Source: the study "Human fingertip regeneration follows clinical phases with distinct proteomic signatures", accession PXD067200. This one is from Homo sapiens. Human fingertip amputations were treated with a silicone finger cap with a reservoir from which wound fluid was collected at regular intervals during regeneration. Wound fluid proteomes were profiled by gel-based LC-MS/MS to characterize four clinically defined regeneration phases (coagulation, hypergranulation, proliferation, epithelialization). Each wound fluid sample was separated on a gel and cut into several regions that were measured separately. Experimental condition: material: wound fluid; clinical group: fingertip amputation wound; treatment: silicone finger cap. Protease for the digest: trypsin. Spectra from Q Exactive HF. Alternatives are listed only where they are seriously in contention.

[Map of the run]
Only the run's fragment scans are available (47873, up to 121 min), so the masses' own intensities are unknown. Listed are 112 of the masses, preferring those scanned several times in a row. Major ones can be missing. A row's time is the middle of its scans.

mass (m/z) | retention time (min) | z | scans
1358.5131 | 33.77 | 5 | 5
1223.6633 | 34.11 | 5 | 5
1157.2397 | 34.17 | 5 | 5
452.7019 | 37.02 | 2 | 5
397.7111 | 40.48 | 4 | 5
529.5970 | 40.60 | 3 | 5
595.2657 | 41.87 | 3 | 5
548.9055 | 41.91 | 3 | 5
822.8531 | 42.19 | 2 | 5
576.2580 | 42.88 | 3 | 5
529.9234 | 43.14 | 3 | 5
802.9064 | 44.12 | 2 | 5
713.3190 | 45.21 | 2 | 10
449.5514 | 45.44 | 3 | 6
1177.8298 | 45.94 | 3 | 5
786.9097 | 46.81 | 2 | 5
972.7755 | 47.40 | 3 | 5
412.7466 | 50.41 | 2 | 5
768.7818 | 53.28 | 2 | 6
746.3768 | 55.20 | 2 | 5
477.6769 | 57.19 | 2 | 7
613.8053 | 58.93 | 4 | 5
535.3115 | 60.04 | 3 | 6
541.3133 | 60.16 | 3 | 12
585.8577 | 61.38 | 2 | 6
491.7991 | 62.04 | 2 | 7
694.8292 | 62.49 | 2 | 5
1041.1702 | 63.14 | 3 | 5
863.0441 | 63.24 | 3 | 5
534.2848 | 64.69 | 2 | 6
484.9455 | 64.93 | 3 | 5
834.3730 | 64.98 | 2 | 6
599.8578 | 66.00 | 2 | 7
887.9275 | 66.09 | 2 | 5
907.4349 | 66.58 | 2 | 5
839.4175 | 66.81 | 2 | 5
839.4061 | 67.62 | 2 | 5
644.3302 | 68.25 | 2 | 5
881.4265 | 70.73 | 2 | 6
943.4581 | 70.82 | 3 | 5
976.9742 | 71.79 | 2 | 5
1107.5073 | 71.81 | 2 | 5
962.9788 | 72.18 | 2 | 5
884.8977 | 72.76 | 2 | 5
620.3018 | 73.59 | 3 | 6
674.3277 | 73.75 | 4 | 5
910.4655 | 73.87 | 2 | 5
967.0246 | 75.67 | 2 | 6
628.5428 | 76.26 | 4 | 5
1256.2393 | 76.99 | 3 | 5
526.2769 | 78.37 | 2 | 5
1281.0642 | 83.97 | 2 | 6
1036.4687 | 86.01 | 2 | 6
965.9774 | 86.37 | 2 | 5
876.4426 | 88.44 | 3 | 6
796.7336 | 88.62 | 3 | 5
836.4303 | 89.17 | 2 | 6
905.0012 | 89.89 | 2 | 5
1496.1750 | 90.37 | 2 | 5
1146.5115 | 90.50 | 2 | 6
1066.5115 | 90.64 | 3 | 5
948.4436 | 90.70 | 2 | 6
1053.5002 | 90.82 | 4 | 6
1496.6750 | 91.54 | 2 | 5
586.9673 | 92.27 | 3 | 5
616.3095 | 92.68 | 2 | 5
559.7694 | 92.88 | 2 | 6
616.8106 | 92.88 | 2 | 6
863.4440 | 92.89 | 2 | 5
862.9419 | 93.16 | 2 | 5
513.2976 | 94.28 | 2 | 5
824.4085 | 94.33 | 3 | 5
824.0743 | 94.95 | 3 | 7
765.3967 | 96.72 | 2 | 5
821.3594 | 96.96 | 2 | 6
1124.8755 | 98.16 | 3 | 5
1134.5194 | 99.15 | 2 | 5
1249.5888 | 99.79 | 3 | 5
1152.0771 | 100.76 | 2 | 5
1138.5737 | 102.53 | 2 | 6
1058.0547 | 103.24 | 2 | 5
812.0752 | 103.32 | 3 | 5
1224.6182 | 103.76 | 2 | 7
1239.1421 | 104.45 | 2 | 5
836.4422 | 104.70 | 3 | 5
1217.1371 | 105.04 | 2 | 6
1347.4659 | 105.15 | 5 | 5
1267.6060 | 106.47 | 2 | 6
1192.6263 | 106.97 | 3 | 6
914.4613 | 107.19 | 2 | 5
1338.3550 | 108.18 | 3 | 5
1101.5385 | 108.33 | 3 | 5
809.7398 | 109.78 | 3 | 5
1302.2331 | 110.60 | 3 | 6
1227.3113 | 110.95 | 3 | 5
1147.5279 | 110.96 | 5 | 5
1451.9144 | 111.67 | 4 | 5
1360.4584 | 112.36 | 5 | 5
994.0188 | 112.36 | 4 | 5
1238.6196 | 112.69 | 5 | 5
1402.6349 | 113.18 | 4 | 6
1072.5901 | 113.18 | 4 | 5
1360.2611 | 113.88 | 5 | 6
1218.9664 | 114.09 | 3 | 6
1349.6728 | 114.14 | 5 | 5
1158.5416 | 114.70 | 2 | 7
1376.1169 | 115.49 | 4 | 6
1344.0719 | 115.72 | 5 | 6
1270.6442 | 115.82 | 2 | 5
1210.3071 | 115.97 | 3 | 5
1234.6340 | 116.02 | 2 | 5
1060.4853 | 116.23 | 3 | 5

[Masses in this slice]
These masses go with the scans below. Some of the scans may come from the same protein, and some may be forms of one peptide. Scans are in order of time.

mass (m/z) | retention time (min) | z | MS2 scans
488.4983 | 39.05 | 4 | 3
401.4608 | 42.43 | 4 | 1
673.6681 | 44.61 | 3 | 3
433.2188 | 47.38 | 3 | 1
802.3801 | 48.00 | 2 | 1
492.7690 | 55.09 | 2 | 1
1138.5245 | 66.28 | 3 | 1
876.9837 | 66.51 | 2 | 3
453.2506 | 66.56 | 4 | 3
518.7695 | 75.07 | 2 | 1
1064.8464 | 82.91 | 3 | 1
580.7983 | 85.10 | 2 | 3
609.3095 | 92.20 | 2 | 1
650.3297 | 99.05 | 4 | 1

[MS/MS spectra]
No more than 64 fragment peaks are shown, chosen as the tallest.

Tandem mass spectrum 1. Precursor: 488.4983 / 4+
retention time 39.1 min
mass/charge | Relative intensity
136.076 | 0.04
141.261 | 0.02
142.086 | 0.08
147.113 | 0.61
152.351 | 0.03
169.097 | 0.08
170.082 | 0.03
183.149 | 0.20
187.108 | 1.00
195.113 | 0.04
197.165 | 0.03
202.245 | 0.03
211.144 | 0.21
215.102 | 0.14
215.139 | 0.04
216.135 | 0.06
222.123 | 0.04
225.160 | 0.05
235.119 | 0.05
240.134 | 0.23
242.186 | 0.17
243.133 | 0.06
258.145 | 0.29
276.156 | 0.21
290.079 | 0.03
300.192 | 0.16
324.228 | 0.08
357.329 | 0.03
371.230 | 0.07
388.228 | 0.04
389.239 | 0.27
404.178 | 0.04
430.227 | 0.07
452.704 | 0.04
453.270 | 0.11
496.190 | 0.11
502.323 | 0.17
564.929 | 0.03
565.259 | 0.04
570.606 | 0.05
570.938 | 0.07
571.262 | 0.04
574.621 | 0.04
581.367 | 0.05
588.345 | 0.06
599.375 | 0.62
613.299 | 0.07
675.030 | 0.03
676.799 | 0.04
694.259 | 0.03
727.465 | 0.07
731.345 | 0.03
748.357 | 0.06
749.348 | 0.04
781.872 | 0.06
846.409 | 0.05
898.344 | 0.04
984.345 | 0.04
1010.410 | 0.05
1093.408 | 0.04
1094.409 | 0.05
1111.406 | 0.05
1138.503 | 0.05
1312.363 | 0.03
Peaks accounted for: 147.113: y1 +K | 389.239: y3 +EL | 599.375: y5 +IP | 300.192: y5^2 | 187.108: b2 +VS | 676.799: b12^2 | 781.872: b14^2 +IP | 242.186: y2-H2O | 371.230: y3-H2O | 581.367: y5-H2O | 169.097: b2-H2O | 183.149: int. IP-CO | 211.144: int. IP | 215.139: int. EL-CO | 240.134: int. EK-H2O | 243.133: int. EL | 258.145: int. EK | 453.270: int. IPEL
ID: VSSFEEKMIS[Formyl]DAIPELK
Probability correct: 10%
Other contenders: VSS[Formyl]FEEKMISDAPIELK (10%); [Formyl]-VSSFEEKMISDAIPELK (5%); VSS[Formyl]FEEKMISDAIPELK (5%); none of these (70%)
From: Malate dehydrogenase, mitochondrial (MDH2, P40926), if the peptide is right

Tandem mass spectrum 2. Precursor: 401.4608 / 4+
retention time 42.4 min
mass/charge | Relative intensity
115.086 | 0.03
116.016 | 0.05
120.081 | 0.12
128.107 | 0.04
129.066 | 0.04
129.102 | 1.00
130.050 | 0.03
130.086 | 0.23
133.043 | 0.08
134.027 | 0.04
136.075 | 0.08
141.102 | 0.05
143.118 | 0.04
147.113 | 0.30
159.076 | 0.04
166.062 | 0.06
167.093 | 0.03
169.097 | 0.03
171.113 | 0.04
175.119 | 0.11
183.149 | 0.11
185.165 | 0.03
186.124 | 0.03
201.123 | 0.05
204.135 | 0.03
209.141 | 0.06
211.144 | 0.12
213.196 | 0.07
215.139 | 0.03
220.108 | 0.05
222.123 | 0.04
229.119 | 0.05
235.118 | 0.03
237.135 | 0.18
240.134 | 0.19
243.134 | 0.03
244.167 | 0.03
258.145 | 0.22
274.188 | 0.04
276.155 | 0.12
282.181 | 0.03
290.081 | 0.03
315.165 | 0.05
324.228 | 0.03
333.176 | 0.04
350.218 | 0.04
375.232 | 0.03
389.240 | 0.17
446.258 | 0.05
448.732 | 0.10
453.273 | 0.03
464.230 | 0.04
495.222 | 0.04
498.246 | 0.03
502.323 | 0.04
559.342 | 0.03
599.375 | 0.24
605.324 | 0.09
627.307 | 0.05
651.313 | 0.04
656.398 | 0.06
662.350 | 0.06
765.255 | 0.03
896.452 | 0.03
Peaks accounted for: 175.119: y1 +R | 274.188: y2 +V | 375.232: y3 +T | 605.324: y5 +TE | 896.452: y7 +PH[Carbamidomethyl] | 448.732: y7^2 | 627.307: y10^2 +VEE | 464.230: y11^3 +H | 350.218: b3 +LVH | 185.165: a2
ID: LVHVEEPH[Carbamidomethyl]TETVR
Probability correct: 30%
Other contenders: LVHVEEPHTE[Carbamidomethyl]TVR (5%); none of these (65%)
From: Alpha-2-macroglobulin (A2M, P01023), if the peptide is right

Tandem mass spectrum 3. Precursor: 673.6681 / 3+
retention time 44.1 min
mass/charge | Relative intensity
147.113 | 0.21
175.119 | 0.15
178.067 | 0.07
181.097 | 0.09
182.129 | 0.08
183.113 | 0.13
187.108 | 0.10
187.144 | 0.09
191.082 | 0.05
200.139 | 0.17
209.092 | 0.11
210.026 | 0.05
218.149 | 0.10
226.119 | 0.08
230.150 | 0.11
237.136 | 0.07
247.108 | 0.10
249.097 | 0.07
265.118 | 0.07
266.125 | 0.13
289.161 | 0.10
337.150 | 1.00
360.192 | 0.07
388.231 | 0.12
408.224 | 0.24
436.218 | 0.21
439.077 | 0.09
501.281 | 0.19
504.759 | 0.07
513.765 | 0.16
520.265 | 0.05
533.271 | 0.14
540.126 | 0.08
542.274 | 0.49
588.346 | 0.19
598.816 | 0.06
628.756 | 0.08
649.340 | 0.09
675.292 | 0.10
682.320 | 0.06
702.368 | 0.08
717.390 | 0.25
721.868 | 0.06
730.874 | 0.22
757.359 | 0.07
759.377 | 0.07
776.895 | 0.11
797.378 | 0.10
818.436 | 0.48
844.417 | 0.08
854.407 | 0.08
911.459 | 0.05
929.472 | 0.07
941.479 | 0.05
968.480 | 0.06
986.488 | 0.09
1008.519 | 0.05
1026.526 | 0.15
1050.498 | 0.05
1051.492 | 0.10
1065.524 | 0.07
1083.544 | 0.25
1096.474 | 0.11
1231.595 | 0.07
Peaks accounted for: no ion series assigned
ID: no peptide assigned

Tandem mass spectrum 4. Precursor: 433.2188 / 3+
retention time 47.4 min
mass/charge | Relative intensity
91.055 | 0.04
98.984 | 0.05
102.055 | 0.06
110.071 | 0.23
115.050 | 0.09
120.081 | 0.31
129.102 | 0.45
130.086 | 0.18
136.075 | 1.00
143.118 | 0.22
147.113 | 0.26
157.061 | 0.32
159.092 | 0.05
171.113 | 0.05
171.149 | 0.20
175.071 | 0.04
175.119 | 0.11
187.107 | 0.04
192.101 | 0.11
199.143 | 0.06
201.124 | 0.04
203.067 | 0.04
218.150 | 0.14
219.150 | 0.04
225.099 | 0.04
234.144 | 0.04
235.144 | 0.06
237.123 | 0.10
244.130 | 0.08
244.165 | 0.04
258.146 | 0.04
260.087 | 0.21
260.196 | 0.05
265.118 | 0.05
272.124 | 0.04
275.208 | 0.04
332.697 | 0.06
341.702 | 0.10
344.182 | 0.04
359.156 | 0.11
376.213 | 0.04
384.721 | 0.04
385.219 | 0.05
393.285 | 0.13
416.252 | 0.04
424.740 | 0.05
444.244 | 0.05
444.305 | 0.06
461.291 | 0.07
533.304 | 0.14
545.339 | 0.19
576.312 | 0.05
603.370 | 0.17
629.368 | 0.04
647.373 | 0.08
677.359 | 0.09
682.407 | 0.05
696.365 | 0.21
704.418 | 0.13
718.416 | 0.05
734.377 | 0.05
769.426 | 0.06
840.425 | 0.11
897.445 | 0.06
Peaks accounted for: 147.113: y1 +K | 275.208: y2 +K | 461.291: y3 +W | 576.312: y4 +D | 677.359: y5 +T | 840.425: y6 +Y | 260.087: b2 +SD[Carbamidomethyl] | 359.156: b3 +V | 129.102: y1-H2O | 130.086: y1-NH3 | 136.075: immonium Y | 159.092: immonium W
ID: SD[Carbamidomethyl]VVYTDWKK
Probability correct: 40%
Other contenders: [Carbamidomethyl]-SDVVYTDWKK (35%); none of these (25%)
From: Alpha-1-acid glycoprotein 1 (ORM1, P02763), if the peptide is right

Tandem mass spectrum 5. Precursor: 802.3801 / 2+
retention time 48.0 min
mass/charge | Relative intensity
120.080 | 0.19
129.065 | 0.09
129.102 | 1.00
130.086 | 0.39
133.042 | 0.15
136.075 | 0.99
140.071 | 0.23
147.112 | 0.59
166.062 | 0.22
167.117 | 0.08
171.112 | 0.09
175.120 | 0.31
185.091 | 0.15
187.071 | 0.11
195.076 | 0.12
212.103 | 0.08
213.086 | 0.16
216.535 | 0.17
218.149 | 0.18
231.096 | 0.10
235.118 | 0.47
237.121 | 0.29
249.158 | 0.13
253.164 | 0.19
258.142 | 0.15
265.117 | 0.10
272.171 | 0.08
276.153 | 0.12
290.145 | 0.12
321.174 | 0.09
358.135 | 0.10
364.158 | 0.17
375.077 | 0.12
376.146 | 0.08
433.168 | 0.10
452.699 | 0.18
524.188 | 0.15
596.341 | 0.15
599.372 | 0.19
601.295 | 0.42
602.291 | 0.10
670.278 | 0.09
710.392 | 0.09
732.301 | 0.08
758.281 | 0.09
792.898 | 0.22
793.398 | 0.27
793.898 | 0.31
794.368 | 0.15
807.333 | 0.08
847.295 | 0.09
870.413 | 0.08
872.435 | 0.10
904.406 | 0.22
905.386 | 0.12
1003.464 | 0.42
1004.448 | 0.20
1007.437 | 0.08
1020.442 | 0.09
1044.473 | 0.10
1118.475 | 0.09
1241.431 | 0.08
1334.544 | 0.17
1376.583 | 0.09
Peaks accounted for: no ion series assigned
ID: no peptide assigned

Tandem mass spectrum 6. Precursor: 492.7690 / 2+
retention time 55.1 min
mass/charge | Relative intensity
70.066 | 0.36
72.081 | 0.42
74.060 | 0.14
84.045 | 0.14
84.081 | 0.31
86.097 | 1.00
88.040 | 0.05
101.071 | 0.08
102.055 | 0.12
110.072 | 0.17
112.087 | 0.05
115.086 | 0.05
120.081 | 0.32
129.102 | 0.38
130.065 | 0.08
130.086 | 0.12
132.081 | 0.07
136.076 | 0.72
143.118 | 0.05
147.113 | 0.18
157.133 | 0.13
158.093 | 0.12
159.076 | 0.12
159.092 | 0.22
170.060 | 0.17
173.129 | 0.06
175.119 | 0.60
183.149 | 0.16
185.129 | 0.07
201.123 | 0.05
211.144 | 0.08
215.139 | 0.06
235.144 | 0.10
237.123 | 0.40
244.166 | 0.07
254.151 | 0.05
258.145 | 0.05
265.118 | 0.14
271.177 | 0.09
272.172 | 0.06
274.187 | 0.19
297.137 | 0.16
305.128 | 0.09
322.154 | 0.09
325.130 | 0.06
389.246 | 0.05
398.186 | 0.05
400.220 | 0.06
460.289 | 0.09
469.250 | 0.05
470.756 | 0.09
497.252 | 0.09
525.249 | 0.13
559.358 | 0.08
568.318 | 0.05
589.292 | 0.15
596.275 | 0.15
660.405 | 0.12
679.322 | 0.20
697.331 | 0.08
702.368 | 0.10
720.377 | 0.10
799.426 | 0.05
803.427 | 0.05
Peaks accounted for: 175.119: y1 +R | 389.246: y3 +TL | 460.289: y4 +A | 525.249: b5 | 596.275: b6 +A | 697.331: b7 +T | 158.093: y1-NH3 | 271.177: y2-NH3 | 679.322: b7-H2O | 497.252: a5 | 70.066: immonium P | 72.081: immonium V | 74.060: immonium T | 86.097: immonium L/I | 112.087: immonium R-NH3
ID: C[Carbamidomethyl]VPAPATLR
Probability correct: 90%
From: Ankyrin repeat domain-containing protein SOWAHA (SOWAHA, Q2M3V2)

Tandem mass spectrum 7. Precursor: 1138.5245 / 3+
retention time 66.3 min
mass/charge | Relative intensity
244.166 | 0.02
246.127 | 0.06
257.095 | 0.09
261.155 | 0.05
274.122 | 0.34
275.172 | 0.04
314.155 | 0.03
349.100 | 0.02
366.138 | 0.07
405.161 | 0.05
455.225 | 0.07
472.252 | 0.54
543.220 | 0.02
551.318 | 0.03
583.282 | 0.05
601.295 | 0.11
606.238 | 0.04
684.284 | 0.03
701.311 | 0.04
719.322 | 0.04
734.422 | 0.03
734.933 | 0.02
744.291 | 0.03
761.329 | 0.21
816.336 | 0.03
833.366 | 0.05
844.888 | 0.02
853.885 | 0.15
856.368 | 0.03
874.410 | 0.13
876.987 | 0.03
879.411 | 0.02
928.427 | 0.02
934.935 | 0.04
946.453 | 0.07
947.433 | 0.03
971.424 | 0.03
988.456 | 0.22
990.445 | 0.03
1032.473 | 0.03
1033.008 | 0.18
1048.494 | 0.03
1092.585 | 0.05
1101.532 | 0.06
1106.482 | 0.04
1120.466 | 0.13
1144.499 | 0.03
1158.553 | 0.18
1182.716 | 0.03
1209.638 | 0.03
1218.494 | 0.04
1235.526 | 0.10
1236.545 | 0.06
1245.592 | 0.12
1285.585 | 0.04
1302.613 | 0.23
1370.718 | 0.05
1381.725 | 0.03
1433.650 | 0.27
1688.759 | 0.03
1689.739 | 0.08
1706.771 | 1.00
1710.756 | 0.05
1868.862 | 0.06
Peaks accounted for: no ion series assigned
ID: unknown

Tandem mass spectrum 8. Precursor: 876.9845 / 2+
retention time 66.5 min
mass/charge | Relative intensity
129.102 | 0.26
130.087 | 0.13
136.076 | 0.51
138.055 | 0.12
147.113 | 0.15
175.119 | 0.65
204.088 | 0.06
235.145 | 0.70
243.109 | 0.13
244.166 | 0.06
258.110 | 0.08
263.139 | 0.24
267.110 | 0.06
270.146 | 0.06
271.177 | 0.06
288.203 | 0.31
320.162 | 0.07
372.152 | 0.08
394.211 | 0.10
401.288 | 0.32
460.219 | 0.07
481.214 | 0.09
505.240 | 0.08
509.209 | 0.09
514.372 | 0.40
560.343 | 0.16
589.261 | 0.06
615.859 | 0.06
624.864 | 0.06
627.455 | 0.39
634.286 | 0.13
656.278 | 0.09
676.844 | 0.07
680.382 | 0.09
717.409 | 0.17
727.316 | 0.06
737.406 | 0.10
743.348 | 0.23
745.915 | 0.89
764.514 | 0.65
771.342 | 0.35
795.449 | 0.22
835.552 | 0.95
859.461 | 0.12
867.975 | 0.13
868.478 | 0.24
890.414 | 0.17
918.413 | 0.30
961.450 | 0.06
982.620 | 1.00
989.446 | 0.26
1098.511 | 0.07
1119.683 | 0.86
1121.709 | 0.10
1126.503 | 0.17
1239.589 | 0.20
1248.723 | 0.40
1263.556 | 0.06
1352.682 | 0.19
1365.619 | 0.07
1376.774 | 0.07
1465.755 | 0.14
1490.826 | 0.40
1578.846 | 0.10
Peaks accounted for: 175.119: y1 +R | 288.203: y2 +L | 401.288: y3 +I | 514.372: y4 +L | 627.455: y5 +L | 764.514: y6 +H | 835.552: y7 +A | 982.620: y8 +F | 1119.683: y9 +H | 560.343: y9^2 | 1248.723: y10 +E | 624.864: y10^2 | 1376.774: y11 +Q | 717.409: y12^2 +G | 1490.826: y13 +G | 745.915: y13^2 | 795.449: y14^2 +V | 263.139: b2 +YV | 320.162: b3 +G | 505.240: b5 +GQ | 634.286: b6 +E | 771.342: b7 +H | 918.413: b8 +F | 989.446: b9 +A | 1126.503: b10 +H | 1239.589: b11 +L | 1352.682: b12 +L | 676.844: b12^2 | 1465.755: b13 +I | 1578.846: b14 +L | 271.177: y2-NH3 | 615.859: y10-H2O^2 | 680.382: y11-NH3^2 | 737.406: y13-NH3^2 | 235.145: a2 | 743.348: a7 | 890.414: a8 | 961.450: a9 | 1098.511: a10 | 867.975: prec-H2O^2 | 243.109: int. GGQ | 258.110: int. QE | 267.110: int. EH | 372.152: int. GGQE | 136.076: immonium Y | 868.478: prec-H2O^2 iso1
ID: YVGGQEHFAHLLILR
Probability correct: 99%
From: Alpha-1-acid glycoprotein 1 (ORM1, P02763)

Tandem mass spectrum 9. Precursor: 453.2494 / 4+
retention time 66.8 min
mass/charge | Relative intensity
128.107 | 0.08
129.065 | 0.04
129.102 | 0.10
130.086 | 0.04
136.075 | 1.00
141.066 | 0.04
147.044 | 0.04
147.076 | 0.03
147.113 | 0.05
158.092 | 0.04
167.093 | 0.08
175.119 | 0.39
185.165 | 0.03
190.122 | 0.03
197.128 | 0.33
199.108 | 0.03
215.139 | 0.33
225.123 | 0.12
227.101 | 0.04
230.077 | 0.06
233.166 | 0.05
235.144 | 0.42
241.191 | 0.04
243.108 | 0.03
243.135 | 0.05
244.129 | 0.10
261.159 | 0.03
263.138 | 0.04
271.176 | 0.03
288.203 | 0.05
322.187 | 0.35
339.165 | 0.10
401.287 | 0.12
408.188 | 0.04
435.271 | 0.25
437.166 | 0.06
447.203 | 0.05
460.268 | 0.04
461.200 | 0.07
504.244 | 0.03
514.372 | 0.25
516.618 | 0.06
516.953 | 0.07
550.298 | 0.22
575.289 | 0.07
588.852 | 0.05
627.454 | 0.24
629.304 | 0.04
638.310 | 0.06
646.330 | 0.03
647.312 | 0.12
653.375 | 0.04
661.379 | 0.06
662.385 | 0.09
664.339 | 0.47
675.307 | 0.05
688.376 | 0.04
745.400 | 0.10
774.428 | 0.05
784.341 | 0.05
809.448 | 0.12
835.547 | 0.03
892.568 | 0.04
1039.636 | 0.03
Compared with scan 8, this peptide measures about 57.01 Da heavier. Shared peaks include scan 8's b2, y1, y2, y3, y4 and y5. Moved by the same mass, divided by the ion's charge: that scan's y7 to 892.568, y8 to 1039.636, y9^2 to 588.852, y10^2 to 653.375, y13^2 to 774.428.
Peaks accounted for: 175.119: y1 +R | 288.203: y2 +L | 401.287: y3 +I | 514.372: y4 +L | 627.454: y5 +L | 892.568: y7 +AH[Carbamidomethyl] | 1039.636: y8 +F | 588.852: y9^2 +H | 653.375: y10^2 +E | 774.428: y13^2 +GGQ | 516.618: y13^3 | 263.138: b2 +YV | 158.092: y1-NH3 | 271.176: y2-NH3 | 235.144: a2 | 243.108: int. GGQ | 136.075: immonium Y | 516.953: y13^3 iso1
ID: YVGGQEHFAH[Carbamidomethyl]LLILR
Probability correct: 65%
Other contenders: YVGGQEH[Carbamidomethyl]FAHLLILR (5%); none of these (30%)
From: Alpha-1-acid glycoprotein 1 (ORM1, P02763), if the peptide is right

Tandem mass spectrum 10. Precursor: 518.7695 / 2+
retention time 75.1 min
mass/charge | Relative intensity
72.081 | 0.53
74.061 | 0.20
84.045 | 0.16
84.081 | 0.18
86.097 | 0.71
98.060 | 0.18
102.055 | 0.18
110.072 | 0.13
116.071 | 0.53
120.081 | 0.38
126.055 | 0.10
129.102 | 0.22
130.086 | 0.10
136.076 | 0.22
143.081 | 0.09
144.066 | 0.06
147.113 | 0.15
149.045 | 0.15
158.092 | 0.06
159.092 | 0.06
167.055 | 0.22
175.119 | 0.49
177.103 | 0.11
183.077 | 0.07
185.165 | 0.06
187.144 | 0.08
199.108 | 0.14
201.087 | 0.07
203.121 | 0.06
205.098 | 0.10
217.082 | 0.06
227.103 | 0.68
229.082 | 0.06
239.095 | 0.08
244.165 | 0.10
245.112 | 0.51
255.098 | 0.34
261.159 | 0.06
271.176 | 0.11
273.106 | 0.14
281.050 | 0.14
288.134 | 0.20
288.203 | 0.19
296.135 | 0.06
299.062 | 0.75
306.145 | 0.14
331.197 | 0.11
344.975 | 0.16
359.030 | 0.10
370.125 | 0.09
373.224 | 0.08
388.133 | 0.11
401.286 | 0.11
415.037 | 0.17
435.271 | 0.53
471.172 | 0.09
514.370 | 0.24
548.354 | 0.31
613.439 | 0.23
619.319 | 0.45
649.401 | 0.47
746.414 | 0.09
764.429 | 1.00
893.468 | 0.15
Peaks accounted for: 175.119: y1 +R | 288.203: y2 +L | 435.271: y3 +F | 548.354: y4 +I | 649.401: y5 +T | 764.429: y6 +D | 893.468: y7 +E | 144.066: b1 +[Acetyl]-T | 273.106: b2 +E | 388.133: b3 +D | 158.092: y1-NH3 | 271.176: y2-NH3 | 746.414: y6-H2O | 255.098: b2-H2O | 370.125: b3-H2O | 471.172: b4-H2O | 116.071: a1 | 245.112: a2 | 217.082: int. DT | 261.159: int. IF | 74.061: immonium T | 84.045: immonium E-H2O | 86.097: immonium L/I | 102.055: immonium E | 120.081: immonium F
ID: [Acetyl]-TEDTIFLR
Probability correct: 85%
Other contenders: none of these (15%)
From: Alpha-1-acid glycoprotein 1 (ORM1, P02763) (or a close relative)

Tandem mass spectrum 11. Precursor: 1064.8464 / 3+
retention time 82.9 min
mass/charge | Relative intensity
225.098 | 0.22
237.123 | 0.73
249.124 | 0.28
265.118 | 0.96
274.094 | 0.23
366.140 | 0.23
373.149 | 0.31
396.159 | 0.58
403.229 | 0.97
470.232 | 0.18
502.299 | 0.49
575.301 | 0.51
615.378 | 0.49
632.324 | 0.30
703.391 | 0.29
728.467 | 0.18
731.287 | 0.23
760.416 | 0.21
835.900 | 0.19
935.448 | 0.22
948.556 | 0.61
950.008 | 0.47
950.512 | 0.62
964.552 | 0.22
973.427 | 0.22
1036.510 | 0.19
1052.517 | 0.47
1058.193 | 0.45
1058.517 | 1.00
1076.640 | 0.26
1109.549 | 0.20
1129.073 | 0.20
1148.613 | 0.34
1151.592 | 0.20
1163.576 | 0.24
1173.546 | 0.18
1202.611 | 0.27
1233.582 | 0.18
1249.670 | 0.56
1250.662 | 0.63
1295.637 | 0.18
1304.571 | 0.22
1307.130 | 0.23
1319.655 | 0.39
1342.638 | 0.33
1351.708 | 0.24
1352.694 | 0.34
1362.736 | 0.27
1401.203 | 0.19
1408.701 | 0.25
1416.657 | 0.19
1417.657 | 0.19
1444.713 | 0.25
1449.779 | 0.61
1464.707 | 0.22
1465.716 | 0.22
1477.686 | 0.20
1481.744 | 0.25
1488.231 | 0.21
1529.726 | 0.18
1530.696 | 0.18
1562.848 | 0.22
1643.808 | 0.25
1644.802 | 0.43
Peaks accounted for: 575.301: y5 | 703.391: y6 +K | 1052.517: y9 +YAD | 1151.592: y10 +V | 1351.708: y12 +LS | 1233.582: y21^2 | 1307.130: y22^2 +F | 1342.638: y23^2 +A | 1464.707: y25^2 +ML | 265.118: b2 +TY | 396.159: b3 +M | 237.123: a2
ID: TYMLAFDVNDEK[Carbamidomethyl]NWGLSVYADKPETTK
Probability correct: 15%
Other contenders: TYMLAFD[Carbamidomethyl]VNDEKNWGLSVYADKPETTK (10%); TYMLAFDVND[Carbamidomethyl]EKNWGLSVYADKPETTK (10%); TYMLAFDVNDE[Carbamidomethyl]KNWGLSVYADKPETTK (5%); none of these (60%)
From: Alpha-1-acid glycoprotein 1 (ORM1, P02763), if the peptide is right

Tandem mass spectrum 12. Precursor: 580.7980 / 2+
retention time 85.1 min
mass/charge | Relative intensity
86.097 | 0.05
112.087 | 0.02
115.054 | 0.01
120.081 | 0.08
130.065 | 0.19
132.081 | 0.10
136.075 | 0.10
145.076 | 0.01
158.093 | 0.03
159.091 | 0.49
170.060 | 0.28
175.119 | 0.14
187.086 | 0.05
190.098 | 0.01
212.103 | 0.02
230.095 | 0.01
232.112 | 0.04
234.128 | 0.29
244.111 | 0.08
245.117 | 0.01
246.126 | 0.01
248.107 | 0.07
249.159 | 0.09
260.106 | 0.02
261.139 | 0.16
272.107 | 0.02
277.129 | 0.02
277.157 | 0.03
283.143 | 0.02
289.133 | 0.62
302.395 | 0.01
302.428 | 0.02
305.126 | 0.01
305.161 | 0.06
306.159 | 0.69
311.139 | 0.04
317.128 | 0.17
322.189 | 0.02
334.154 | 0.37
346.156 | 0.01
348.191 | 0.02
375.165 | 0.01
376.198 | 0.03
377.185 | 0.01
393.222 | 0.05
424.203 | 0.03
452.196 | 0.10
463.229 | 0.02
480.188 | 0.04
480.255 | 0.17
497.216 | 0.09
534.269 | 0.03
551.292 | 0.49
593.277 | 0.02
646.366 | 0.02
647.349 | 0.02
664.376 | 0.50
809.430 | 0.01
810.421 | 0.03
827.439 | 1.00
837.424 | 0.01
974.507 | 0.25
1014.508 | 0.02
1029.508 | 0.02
Peaks accounted for: 175.119: y1 +R | 322.189: y2 +F | 393.222: y3 +A | 480.255: y4 +S | 551.292: y5 +A | 664.376: y6 +I | 827.439: y7 +Y | 974.507: y8 +F | 334.154: b2 +WF | 497.216: b3 +Y | 158.093: y1-NH3 | 305.161: y2-NH3 | 376.198: y3-NH3 | 463.229: y4-NH3 | 534.269: y5-NH3 | 646.366: y6-H2O | 647.349: y6-NH3 | 809.430: y7-H2O | 306.159: a2 | 283.143: int. FY-CO | 311.139: int. FY | 348.191: int. YIA | 86.097: immonium L/I | 112.087: immonium R-NH3 | 120.081: immonium F | 136.075: immonium Y | 159.091: immonium W
ID: WFYIASAFR
Probability correct: 99%
From: Alpha-1-acid glycoprotein 1 (ORM1, P02763) (or a close relative)

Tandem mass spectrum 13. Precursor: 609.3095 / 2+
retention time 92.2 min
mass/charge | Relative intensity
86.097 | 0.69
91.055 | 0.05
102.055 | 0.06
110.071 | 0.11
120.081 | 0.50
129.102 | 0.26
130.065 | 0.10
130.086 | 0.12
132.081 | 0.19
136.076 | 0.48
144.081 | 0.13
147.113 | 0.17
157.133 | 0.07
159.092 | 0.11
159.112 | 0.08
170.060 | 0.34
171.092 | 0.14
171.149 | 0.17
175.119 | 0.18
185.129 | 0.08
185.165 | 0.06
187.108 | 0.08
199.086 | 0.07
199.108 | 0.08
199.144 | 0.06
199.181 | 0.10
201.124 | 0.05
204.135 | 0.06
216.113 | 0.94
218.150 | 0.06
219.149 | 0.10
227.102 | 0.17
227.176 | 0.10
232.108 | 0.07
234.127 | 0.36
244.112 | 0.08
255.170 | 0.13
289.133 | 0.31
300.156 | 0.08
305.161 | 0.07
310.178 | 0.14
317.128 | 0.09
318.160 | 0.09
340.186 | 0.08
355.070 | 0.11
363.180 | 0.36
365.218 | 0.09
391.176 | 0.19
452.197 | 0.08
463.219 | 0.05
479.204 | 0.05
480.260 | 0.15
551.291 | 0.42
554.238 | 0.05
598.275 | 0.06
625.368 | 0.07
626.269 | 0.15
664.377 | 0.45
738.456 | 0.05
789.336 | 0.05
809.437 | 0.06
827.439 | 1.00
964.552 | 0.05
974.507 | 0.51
Compared with scan 12, this peptide measures about 57.02 Da heavier. Recurring here: scan 12's y1, y4, y5, y6, y7 and y8. Moved by the same mass: scan 12's b2 to 391.176, b3 to 554.238.
Peaks accounted for: 175.119: y1 +R | 480.260: y4 +SAF | 551.291: y5 +A | 664.377: y6 +I | 827.439: y7 +Y | 974.507: y8 +F | 391.176: b2 +[Carbamidomethyl]-WF | 554.238: b3 +Y | 305.161: y2-NH3 | 809.437: y7-H2O | 216.113: a1 | 363.180: a2 | 157.133: int. IA-CO | 185.129: int. IA | 86.097: immonium L/I | 120.081: immonium F | 136.076: immonium Y | 159.092: immonium W
ID: [Carbamidomethyl]-WFYIASAFR
Probability correct: 90%
From: Alpha-1-acid glycoprotein 1 (ORM1, P02763) (or a close relative)

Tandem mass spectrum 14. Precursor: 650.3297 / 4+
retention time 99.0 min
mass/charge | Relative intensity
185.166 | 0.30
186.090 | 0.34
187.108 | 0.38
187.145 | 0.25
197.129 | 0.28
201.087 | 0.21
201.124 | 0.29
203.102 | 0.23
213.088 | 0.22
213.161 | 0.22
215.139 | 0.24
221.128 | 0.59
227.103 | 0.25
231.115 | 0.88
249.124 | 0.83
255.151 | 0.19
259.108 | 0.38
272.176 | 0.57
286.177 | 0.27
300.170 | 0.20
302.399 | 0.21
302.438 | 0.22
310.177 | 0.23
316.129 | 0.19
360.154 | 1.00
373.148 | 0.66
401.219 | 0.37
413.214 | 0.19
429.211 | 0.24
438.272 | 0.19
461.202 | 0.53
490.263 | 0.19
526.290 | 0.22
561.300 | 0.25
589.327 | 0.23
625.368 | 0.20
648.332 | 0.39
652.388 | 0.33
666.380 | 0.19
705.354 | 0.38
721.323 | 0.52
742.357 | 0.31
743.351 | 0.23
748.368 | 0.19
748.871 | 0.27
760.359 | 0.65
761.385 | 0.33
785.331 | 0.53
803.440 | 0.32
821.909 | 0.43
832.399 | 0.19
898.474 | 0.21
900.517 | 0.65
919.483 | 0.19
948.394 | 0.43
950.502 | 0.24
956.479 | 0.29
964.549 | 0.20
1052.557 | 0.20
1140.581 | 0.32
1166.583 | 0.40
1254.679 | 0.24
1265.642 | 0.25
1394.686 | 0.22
Peaks accounted for: 310.177: y2 +YK | 438.272: y3 +K | 666.380: y5 +LD | 803.440: y6 +H | 950.502: y7 +F | 526.290: y8^2 +T | 1166.583: y9 +D | 1265.642: y10 +V | 1394.686: y11 +E | 748.368: y12^2 +T | 821.909: y13^2 +F | 300.170: b2 +WL | 401.219: b3 +T | 760.359: b6 +PFD | 956.479: b8 +PV | 742.357: b6-H2O | 272.176: a2 | 360.154: int. PFD | 461.202: int. TPFD | 748.871: y12^2 iso1
ID: WLTPFDPVFTEVDTFHLDKYK
Probability correct: 99%
From: Protein Z-dependent protease inhibitor (SERPINA10, Q9UK55)

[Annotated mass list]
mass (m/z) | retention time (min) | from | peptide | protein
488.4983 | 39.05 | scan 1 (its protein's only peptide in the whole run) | VSSFEEKMIS[Formyl]DAIPELK (only a guess) | MDH2, if the peptide is right (rests on one peptide)
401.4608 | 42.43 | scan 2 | LVHVEEPH[Carbamidomethyl]TETVR (only a guess) | A2M, if the peptide is right
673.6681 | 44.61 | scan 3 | no label | -
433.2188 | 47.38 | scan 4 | SD[Carbamidomethyl]VVYTDWKK (only a guess) | ORM1, if the peptide is right
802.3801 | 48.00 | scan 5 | no label | -
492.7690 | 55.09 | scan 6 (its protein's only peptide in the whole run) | C[Carbamidomethyl]VPAPATLR | SOWAHA (rests on one peptide)
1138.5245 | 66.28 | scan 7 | no label | -
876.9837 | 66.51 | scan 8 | YVGGQEHFAHLLILR | ORM1
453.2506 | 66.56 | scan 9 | YVGGQEHFAH[Carbamidomethyl]LLILR (uncertain) | ORM1, if the peptide is right
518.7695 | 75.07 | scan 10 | [Acetyl]-TEDTIFLR | ORM1 (or a close relative)
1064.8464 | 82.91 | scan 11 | TYMLAFDVNDEK[Carbamidomethyl]NWGLSVYADKPETTK (only a guess) | ORM1, if the peptide is right
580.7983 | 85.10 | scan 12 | WFYIASAFR | ORM1 (or a close relative)
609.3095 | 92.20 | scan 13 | [Carbamidomethyl]-WFYIASAFR | ORM1 (or a close relative)
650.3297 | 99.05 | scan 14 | WLTPFDPVFTEVDTFHLDKYK | SERPINA10

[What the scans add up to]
- Scans 8, 10, 12 and 13: 3 peptides of Alpha-1-acid glycoprotein 1 (ORM1, P02763). These scans cover residues 43-51, 74-81 and 109-123 of its 201 residues. 2 of the peptides could also come from a close relative. Scans 4, 9 and 11 may belong here too.